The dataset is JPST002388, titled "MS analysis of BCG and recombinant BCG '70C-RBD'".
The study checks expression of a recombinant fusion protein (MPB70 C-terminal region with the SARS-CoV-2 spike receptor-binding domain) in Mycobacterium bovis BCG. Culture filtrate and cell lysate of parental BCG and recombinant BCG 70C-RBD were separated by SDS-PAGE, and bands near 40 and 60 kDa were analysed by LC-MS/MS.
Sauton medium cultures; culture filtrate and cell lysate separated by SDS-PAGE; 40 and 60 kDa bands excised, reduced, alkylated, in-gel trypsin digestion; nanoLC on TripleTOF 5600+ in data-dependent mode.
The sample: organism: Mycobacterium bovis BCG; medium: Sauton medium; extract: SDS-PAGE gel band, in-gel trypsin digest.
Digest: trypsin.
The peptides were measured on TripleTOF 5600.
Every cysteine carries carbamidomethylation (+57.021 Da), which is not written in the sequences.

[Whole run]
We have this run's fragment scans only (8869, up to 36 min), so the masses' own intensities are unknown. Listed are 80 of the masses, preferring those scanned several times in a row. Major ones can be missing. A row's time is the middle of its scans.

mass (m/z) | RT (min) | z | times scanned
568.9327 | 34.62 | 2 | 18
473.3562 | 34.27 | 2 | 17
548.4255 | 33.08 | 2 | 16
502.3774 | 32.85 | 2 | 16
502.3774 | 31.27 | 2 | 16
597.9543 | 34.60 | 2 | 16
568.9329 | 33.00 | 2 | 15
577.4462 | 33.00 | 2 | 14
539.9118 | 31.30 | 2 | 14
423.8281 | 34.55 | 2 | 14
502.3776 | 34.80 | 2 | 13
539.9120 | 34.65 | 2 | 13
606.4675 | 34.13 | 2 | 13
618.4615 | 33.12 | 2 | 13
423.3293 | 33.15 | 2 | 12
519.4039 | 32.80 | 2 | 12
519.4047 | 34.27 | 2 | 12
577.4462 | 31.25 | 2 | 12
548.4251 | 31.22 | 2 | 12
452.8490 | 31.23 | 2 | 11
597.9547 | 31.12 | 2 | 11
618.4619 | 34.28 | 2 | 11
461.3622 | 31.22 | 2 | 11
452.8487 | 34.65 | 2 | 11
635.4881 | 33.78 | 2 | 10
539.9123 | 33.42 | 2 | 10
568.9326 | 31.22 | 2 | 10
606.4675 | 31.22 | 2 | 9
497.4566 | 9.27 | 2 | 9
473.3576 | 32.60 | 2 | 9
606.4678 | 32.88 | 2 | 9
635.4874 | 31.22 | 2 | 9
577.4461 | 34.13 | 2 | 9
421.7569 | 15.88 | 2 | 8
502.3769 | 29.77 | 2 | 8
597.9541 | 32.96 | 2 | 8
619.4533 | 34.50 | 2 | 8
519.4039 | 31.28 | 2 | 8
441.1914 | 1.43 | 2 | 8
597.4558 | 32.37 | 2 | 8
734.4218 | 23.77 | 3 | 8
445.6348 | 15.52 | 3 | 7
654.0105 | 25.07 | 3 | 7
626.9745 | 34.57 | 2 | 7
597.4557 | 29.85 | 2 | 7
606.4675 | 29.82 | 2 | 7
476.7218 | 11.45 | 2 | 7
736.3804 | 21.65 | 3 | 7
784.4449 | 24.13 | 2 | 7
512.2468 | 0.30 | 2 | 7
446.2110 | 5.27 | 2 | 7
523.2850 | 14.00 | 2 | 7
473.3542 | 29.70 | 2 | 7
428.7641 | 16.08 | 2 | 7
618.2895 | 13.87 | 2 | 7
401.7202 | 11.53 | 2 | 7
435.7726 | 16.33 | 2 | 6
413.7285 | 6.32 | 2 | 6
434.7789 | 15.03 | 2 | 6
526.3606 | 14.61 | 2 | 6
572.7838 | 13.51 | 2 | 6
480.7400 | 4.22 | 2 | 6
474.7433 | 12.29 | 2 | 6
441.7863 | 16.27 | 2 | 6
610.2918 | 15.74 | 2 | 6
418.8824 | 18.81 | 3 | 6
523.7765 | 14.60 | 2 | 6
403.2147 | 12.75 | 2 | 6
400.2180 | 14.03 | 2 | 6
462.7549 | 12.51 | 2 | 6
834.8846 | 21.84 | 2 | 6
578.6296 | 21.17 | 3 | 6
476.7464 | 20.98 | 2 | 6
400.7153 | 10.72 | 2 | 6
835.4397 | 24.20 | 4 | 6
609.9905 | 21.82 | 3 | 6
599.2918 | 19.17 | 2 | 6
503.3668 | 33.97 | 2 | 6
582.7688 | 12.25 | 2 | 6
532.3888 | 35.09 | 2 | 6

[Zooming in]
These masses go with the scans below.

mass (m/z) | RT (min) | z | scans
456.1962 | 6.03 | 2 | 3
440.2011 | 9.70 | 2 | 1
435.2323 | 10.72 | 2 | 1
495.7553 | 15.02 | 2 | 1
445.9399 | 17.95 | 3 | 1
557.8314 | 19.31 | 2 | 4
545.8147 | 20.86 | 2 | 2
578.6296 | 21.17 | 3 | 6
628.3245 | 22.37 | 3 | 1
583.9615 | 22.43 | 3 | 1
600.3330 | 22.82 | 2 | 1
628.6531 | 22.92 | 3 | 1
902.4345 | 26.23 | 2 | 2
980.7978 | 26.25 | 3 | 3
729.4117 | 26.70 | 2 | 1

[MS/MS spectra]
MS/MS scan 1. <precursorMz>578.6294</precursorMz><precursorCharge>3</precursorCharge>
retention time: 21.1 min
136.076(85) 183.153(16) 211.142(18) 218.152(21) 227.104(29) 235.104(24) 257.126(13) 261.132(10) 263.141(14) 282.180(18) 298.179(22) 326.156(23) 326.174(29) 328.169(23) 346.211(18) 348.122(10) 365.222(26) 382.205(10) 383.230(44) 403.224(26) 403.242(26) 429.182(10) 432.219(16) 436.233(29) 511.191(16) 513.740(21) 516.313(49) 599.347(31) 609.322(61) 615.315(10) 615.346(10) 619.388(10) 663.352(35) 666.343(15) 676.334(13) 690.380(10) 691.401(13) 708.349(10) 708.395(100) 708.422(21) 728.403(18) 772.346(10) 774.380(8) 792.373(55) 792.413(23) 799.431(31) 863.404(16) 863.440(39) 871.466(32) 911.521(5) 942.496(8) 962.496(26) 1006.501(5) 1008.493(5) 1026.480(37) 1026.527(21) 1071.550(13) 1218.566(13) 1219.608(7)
Sequences that fit:
1. PIATPEVYAEM[Oxidation]LGQAK (confident)
Peak labels:
136.076  Imm-Y
183.153  a2
211.142  b2
218.152  y2
227.104  PE internal
257.126  GQA internal
263.141  VY internal
282.180  b3
326.174  PEV internal
346.211  y3
348.122  AEM[Oxidation] internal
365.222  b4-H2O
383.230  b4
403.224  y4
432.219  y8++
513.740  y9++
516.313  y5
609.322  b6
663.352  y6
676.334  y12++
690.380  b7-H2O
708.395  b7
774.380  y7-H2O
799.431  y8-CH4SO
863.440  y8
871.466  b8
942.496  b9
962.496  y9-CH4SO
1008.493  y9-H2O
1026.480  y9
1071.550  b10
1218.566  b11

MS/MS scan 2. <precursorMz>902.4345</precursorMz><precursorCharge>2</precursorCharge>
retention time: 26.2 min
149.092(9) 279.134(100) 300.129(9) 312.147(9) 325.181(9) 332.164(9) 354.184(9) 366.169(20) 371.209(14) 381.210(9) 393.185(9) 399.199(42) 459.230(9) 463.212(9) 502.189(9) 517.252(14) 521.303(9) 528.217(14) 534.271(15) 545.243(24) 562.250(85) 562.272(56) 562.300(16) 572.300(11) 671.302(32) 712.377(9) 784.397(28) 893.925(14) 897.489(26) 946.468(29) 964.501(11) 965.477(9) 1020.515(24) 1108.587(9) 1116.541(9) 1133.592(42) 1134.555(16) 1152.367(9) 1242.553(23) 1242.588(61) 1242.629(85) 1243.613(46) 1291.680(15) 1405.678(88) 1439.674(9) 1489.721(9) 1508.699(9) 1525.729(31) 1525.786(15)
Sequences that fit:
1. GQNVYPM[Oxidation]TLLGTFSPY (confident)
Peak labels:
279.134  y2
300.129  b3
366.169  y3
399.199  b4
459.230  PM[Oxidation]TL internal
534.271  a5
545.243  b5-NH3
562.272  b5
671.302  y6
784.397  y7
893.925  parent-NH3++
897.489  y8
1116.541  b10-NH3
1242.588  y11
1405.678  y12
1508.699  b14-NH3
1525.729  b14

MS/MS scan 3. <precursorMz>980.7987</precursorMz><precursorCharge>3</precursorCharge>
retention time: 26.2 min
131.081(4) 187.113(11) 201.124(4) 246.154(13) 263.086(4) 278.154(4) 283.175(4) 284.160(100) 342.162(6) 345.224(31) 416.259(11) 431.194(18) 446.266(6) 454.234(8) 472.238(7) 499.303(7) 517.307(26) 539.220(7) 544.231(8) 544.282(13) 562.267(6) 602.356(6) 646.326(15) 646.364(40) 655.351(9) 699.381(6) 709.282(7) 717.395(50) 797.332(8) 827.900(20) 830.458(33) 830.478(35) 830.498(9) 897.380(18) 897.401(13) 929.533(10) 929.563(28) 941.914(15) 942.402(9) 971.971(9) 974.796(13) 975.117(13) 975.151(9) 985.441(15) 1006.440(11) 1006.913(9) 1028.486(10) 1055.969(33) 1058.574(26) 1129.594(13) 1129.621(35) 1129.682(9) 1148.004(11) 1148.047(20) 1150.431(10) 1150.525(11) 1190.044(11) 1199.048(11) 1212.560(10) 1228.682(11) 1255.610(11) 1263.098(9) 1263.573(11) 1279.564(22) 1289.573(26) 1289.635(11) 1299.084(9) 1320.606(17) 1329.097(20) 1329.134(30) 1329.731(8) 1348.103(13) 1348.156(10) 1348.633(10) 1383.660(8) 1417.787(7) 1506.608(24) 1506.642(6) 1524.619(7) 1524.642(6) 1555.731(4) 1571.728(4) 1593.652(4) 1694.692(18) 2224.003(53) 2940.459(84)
Sequences that fit:
1. TVGDVTCTGCVESSASTVAEVIAETAVAR (confident)
Peak labels:
201.124  b2
246.154  y2
345.224  y3
416.259  y4
454.234  b5-H2O
472.238  b5
499.303  y5-H2O
517.307  y5
646.364  y6
699.381  y7-H2O
717.395  y7
830.478  y8
929.533  y9
974.796  parent-H2O+++
975.117  parent-NH3+++
1058.574  y10
1129.621  y11
1228.682  y12
1329.731  y13
1506.608  b15-H2O
1524.642  b15
1593.652  b16-H2O
1694.692  b17-H2O
2224.003  b22
Likely also present: VGNADVVCGGVSTANATVYM[Oxidation]IDSVLM[Oxidation]PPA [z=3] - y3 284.160, y4 431.194, y5 544.282, b11 1028.486

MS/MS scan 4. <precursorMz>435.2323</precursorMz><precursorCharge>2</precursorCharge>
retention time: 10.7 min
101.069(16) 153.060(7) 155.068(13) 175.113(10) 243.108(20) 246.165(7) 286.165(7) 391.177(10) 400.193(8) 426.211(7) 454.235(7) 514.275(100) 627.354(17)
Sequences that fit:
1. GGQIPNQR (probable)
Peak labels:
243.108  b3
400.193  y3-NH3
514.275  y4
627.354  y5

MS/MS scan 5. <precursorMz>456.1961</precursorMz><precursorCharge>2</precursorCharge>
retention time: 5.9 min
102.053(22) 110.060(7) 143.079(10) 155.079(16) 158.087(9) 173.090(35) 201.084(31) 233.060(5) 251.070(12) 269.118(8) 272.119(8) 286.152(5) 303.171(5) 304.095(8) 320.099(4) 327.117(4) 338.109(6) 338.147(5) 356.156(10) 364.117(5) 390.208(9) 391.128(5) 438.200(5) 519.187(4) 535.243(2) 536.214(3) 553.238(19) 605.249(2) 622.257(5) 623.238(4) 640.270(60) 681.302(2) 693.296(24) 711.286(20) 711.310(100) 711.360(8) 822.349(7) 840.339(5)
Sequences that fit:
1. AEASM[Dioxidation]SQR (probable)
Peak labels:
173.090  a2
201.084  b2
251.070  SM[Dioxidation] internal
272.119  b3
286.152  y2-NH3
303.171  y2
356.156  y6++
390.208  y3
536.214  y4-NH3
553.238  y4
622.257  y5-H2O
623.238  y5-NH3
640.270  y5
693.296  y6-H2O
711.310  y6
822.349  y7-H2O
840.339  y7

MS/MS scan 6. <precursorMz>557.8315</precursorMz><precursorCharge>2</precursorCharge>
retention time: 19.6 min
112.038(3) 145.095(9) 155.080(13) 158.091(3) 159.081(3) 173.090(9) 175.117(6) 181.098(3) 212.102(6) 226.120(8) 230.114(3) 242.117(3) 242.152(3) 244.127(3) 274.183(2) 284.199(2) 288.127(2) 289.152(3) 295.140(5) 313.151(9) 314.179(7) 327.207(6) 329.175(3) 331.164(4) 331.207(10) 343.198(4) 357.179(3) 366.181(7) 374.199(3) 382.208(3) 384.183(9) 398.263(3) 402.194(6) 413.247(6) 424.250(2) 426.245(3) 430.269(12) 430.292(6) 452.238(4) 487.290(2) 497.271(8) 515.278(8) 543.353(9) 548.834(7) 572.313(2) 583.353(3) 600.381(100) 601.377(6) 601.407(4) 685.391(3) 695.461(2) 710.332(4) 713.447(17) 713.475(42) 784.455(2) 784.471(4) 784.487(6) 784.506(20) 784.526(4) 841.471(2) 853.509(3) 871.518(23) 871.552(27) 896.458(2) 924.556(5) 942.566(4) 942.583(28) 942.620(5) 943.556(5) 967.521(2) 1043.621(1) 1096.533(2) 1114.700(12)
Sequences that fit:
1. ATASALGLVGVR (confident)
Peak labels:
145.095  a2
155.080  b2-H2O
158.091  y1-NH3
173.090  b2
175.117  y1
212.102  ASA-H2O internal
226.120  b3-H2O
230.114  ASA internal
244.127  b3
274.183  y2
313.151  b4-H2O
314.179  y3-NH3
331.164  b4
331.207  y3
343.198  ASAL internal
374.199  a5
384.183  b5-H2O
402.194  b5
413.247  y4-NH3
430.269  y4
497.271  b6-H2O
515.278  b6
543.353  y5
548.834  parent-H2O++
572.313  b7
583.353  y6-NH3
600.381  y6
685.391  b8
713.475  y7
784.455  b9
784.506  y8
841.471  b10
853.509  y9-H2O
871.552  y9
924.556  y10-H2O
942.566  y10
1043.621  y11

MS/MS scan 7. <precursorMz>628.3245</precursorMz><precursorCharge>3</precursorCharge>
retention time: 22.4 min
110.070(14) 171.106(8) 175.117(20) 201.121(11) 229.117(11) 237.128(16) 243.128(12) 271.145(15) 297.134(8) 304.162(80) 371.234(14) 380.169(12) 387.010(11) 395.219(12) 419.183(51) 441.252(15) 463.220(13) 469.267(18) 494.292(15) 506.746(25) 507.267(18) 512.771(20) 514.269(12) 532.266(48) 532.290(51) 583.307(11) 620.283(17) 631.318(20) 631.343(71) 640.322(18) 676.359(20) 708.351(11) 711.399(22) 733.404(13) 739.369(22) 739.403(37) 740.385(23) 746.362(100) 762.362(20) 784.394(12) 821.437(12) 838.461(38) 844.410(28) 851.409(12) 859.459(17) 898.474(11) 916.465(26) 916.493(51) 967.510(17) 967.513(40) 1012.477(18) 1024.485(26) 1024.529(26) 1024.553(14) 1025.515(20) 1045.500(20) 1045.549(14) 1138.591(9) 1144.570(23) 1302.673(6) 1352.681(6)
Sequences that fit:
1. IFAHNGVVEGLDVLDER (confident)
Peak labels:
110.070  Imm-H
175.117  y1
229.117  VE internal
304.162  y2
380.169  AHNG internal
419.183  y3
512.771  b10++
514.269  y4-H2O
532.266  y4
583.307  b5
631.343  y5
640.322  b6
676.359  b13++
711.399  a7
739.403  b7
746.362  y6
821.437  b8-NH3
838.461  b8
859.459  y7
898.474  y8-H2O
916.465  y8
967.510  b9
1024.529  b10
1045.500  y9
1144.570  y10

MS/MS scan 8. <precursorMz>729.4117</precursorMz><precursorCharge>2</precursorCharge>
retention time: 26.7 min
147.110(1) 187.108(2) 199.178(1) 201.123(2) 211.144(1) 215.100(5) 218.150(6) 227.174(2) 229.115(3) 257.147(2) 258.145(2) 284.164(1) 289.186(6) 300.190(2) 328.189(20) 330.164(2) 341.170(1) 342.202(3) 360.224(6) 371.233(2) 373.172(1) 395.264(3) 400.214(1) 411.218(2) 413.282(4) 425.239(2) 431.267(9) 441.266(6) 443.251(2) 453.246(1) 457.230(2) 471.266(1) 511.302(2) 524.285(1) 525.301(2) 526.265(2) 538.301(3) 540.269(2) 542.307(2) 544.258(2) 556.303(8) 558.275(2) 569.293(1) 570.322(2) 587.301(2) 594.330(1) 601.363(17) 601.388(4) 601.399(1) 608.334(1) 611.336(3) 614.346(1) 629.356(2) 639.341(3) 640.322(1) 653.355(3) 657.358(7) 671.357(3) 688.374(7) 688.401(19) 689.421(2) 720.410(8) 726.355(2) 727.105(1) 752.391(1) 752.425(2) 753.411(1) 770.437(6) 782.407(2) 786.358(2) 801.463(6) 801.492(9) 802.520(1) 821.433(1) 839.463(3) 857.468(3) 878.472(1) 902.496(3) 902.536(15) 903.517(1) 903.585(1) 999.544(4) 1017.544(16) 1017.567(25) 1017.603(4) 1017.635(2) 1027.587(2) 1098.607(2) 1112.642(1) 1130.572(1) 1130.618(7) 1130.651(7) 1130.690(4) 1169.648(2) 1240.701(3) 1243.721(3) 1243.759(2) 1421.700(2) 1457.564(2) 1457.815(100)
Sequences that fit:
1. VDLLDTLSGLAAAAK (confident)
Peak labels:
147.110  y1
187.108  a2
201.123  y2-NH3
215.100  b2
218.150  y2
258.145  LSG internal
289.186  y3
300.190  a3
328.189  b3
342.202  DLL internal
360.224  y4
371.233  LSGL internal
413.282  a4
431.267  y5
441.266  b4
443.251  y10-NH3++
457.230  DLLD internal
556.303  b5
601.363  y7
629.356  a6
639.341  b6-H2O
657.358  b6
671.357  y14-NH3++
688.401  y8
720.410  parent-H2O++
752.425  b7-H2O
770.437  b7
801.492  y9
839.463  b8-H2O
857.468  b8
902.536  y10
999.544  y11-H2O
1017.567  y11
1027.587  b10
1098.607  b11
1112.642  y12-H2O
1130.651  y12
1169.648  b12
1240.701  b13
1243.721  y13

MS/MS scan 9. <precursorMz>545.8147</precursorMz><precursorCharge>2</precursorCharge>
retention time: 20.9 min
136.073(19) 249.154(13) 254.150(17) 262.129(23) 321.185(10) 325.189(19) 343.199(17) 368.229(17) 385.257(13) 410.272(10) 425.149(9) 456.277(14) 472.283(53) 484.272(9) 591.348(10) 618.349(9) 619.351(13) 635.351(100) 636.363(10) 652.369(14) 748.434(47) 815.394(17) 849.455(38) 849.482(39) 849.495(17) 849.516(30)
Sequences that fit:
1. AGITLYSPLR (confident)
Peak labels:
136.073  Imm-Y
325.189  b4-H2O
343.199  b4
368.229  y3-NH3
385.257  y3
456.277  b5
472.283  y4
591.348  a6
619.351  b6
635.351  y5
748.434  y6
849.482  y7

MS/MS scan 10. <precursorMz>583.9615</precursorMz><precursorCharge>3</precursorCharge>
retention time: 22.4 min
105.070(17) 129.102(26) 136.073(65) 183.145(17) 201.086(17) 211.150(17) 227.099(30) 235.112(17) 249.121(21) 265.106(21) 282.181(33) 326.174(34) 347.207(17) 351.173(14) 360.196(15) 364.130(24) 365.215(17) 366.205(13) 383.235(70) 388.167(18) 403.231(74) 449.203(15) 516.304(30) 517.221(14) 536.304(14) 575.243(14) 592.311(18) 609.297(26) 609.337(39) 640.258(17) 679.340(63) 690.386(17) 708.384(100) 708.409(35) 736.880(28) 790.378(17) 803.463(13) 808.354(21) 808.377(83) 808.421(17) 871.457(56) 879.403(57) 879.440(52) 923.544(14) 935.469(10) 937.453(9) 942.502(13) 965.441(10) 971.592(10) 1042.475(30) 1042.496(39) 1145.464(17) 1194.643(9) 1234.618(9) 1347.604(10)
Against scan 1, this peptide measures about 16.00 Da heavier. Shared peaks include scan 1's b3, b4, b7, b8, b9, y4 and y5. Moved by the same mass: that scan's y6 to 679.340, y8 to 879.440, y9 to 1042.496.
Sequences that fit:
1. PIATPEVYAEM[Dioxidation]LGQAK (probable)
Peak labels:
129.102  y1-H2O
136.073  Imm-Y
201.086  AE internal
282.181  b3
326.174  PEV internal
365.215  b4-H2O
383.235  b4
403.231  y4
516.304  y5
679.340  y6
690.386  b7-H2O
708.384  b7
790.378  y7-H2O
808.377  y7
871.457  b8
879.440  y8
942.502  b9
1042.496  y9

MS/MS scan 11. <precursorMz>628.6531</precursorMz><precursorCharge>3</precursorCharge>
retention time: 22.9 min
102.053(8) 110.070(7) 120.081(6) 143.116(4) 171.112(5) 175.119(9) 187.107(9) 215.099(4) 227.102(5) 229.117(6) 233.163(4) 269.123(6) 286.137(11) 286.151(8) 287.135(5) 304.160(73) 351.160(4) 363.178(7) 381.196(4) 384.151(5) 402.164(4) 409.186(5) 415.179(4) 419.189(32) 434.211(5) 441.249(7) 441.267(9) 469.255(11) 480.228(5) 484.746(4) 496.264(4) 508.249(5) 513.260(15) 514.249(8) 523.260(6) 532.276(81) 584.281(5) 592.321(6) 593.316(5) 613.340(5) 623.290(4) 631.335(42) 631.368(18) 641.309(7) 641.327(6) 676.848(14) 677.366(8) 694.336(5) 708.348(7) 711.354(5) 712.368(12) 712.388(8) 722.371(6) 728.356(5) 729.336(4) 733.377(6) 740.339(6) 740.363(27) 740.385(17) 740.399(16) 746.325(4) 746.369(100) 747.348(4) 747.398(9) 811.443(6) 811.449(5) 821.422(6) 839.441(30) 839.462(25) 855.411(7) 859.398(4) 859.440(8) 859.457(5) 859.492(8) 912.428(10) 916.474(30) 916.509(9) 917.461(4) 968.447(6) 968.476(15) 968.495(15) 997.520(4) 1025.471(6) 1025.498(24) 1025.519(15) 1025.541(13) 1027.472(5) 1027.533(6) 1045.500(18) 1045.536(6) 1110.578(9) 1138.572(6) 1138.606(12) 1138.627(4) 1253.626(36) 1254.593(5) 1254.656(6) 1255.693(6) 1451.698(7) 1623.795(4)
Relative to scan 7, the neutral mass is about 0.99 Da heavier. Shared peaks include scan 7's y2, y3, y4, y5, y6, y7, y8 and y9. Moved by the same mass: scan 7's b5 to 584.281, b6 to 641.309, b8 to 839.441, b9 to 968.476, b10 to 1025.498.
Sequences that fit:
1. IFAHN[Deamidated]GVVEGLDVLDER (confident)
Peak labels:
110.070  Imm-H
120.081  Imm-F
143.116  GL-CO internal
171.112  GL internal
175.119  y1
229.117  VE internal
233.163  a2
286.137  VEG internal
286.151  y2-H2O
287.135  y2-NH3
304.160  y2
402.164  y3-NH3
409.186  HN[Deamidated]GV internal
415.179  EGLD internal
419.189  y3
441.267  LDVL internal
469.255  b4
484.746  b9++
513.260  b10++
514.249  y9-H2O++
523.260  y9++
532.276  y4
584.281  b5
613.340  y5-H2O
623.290  b6-H2O
631.335  y5
641.309  b6
676.848  b13++
708.348  y13++
722.371  b7-H2O
728.356  y6-H2O
729.336  y6-NH3
733.377  b14++
740.363  b7
746.369  y6
811.443  a8
821.422  b8-H2O
839.441  b8
855.411  b16++
859.457  y7
916.474  y8
968.476  b9
1025.498  b10
1045.500  y9
1138.606  b11
1253.626  b12
1623.795  y15

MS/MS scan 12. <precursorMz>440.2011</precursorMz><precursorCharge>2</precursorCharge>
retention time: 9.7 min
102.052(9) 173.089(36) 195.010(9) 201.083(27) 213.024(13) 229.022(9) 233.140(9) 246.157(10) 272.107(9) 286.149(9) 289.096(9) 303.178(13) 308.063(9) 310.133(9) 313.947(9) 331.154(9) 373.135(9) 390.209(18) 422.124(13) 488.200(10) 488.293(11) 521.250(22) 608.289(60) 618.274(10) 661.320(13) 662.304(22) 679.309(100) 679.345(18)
Compared with scan 5, the neutral mass is about 31.99 Da lighter. Shared peaks include scan 5's y2 and y3. Shifted by that mass: that scan's y4 to 521.250, y5 to 608.289.
Sequences that fit:
1. AEASMSQR (confident)
Peak labels:
286.149  y2-NH3
303.178  y2
331.154  y6-H2O++
390.209  y3
521.250  y4
608.289  y5

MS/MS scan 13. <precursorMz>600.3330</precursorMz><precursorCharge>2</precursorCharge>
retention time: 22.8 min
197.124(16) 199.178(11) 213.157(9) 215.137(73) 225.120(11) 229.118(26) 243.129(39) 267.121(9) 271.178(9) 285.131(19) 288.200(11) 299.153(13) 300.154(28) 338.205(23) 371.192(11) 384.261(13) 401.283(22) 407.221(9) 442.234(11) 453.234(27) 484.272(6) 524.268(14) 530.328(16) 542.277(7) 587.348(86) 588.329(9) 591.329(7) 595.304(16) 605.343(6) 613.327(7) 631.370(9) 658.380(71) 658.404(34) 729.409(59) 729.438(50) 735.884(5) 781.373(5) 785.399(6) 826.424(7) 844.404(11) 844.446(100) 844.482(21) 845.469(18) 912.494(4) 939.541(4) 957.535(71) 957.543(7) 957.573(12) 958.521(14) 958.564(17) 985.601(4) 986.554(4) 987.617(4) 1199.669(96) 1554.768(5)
Sequences that fit:
1. EILDAAGELLR (confident)
Peak labels:
215.137  a2
225.120  b2-H2O
229.118  LD internal
243.129  b2
271.178  y2-NH3
288.200  y2
300.154  LDA internal
338.205  b3-H2O
371.192  LDAA internal
384.261  y3-NH3
401.283  y3
453.234  b4-H2O
524.268  b5-H2O
530.328  y4
542.277  b5
587.348  y5
591.329  parent-H2O++
595.304  b6-H2O
613.327  b6
658.380  y6
729.438  y7
781.373  b8-H2O
826.424  y8-H2O
844.446  y8
939.541  y9-H2O
957.535  y9

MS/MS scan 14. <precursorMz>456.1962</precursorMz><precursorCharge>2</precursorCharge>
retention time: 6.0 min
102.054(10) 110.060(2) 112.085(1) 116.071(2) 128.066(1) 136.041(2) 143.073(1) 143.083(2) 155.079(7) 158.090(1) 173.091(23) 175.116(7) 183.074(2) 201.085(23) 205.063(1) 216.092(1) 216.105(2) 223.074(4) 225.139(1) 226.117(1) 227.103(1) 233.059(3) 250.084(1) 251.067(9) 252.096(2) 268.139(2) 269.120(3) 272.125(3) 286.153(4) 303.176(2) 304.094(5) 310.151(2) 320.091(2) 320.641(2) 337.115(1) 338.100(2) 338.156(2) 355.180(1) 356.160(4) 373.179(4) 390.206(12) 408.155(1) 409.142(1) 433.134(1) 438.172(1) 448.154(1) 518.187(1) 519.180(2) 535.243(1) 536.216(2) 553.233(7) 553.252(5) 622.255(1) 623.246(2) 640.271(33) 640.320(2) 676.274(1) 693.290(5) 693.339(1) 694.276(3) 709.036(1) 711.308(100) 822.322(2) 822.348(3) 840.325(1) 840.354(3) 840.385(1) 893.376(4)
Same precursor as scan 5 and at about the same time. Shared peaks include that scan's b3, y2, y3, y4, y5, y6, y6++ and y7.
Sequences that fit:
1. AEASM[Dioxidation]SQR (probable)
Peak labels:
102.054  Imm-E
158.090  y1-NH3
173.091  a2
175.116  y1
183.074  b2-H2O
201.085  b2
223.074  SM[Dioxidation]-CO internal
233.059  SM[Dioxidation]-H2O internal
251.067  SM[Dioxidation] internal
272.125  b3
286.153  y2-NH3
303.176  y2
320.091  SM[Dioxidation]S-H2O internal
320.641  y5++
338.100  SM[Dioxidation]S internal
356.160  y6++
373.179  y3-NH3
390.206  y3
409.142  ASM[Dioxidation]S internal
536.216  y4-NH3
553.233  y4
622.255  y5-H2O
623.246  y5-NH3
640.271  y5
693.290  y6-H2O
694.276  y6-NH3
711.308  y6
822.348  y7-H2O
840.354  y7

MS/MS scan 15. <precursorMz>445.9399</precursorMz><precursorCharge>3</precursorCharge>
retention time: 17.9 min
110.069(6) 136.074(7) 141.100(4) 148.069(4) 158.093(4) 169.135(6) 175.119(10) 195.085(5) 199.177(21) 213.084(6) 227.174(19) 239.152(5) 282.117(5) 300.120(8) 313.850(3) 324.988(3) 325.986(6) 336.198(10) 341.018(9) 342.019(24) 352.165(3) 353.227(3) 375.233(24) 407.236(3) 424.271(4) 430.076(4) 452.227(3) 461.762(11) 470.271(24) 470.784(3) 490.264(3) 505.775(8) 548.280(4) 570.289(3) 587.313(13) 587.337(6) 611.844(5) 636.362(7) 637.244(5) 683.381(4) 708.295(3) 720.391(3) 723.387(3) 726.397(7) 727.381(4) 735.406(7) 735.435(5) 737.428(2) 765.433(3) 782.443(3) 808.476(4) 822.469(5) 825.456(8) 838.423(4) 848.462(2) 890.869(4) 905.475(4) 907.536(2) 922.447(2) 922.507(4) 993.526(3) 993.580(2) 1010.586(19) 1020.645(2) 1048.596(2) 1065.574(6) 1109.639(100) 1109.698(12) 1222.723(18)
Sequences that fit:
1. LLVAPVRPDSLR (confident)
Peak labels:
158.093  y1-NH3
175.119  y1
199.177  a2
227.174  b2
300.120  PDS internal
353.227  PVR internal
375.233  y3
461.762  y8-NH3++
470.271  y8++
490.264  y4
570.289  y5-NH3
587.313  y5
726.397  y6-NH3
825.456  y7-NH3
922.507  y8-NH3
1010.586  y9
1048.596  b10
1109.639  y10
1222.723  y11

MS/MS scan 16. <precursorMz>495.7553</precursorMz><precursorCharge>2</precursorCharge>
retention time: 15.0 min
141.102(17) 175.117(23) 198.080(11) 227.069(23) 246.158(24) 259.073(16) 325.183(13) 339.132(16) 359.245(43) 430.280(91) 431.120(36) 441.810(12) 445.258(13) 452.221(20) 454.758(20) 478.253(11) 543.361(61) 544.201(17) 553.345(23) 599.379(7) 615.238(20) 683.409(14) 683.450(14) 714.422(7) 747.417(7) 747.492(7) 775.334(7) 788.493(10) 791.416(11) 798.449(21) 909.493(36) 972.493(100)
Sequences that fit:
1. QDGM[Oxidation]LALAR (confident)
Peak labels:
175.117  y1
227.069  b2-NH3
246.158  y2
359.245  y3
430.280  y4
431.120  b4-NH3
543.361  y5
544.201  b5-NH3
615.238  b6-NH3
747.417  y7
798.449  y8-CH4SO

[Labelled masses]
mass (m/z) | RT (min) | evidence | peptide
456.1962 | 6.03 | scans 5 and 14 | AEASM[Dioxidation]SQR
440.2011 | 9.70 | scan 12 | AEASMSQR
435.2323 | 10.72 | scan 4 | GGQIPNQR
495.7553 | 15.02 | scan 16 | QDGM[Oxidation]LALAR
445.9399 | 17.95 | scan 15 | LLVAPVRPDSLR
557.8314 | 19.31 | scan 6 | ATASALGLVGVR
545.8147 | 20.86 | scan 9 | AGITLYSPLR
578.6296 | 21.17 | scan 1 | PIATPEVYAEM[Oxidation]LGQAK
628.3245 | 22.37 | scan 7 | IFAHNGVVEGLDVLDER
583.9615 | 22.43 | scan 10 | PIATPEVYAEM[Dioxidation]LGQAK
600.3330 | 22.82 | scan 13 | EILDAAGELLR
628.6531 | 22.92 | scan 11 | IFAHN[Deamidated]GVVEGLDVLDER
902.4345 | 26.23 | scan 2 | GQNVYPM[Oxidation]TLLGTFSPY
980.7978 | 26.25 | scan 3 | TVGDVTCTGCVESSASTVAEVIAETAVAR
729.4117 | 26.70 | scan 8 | VDLLDTLSGLAAAAK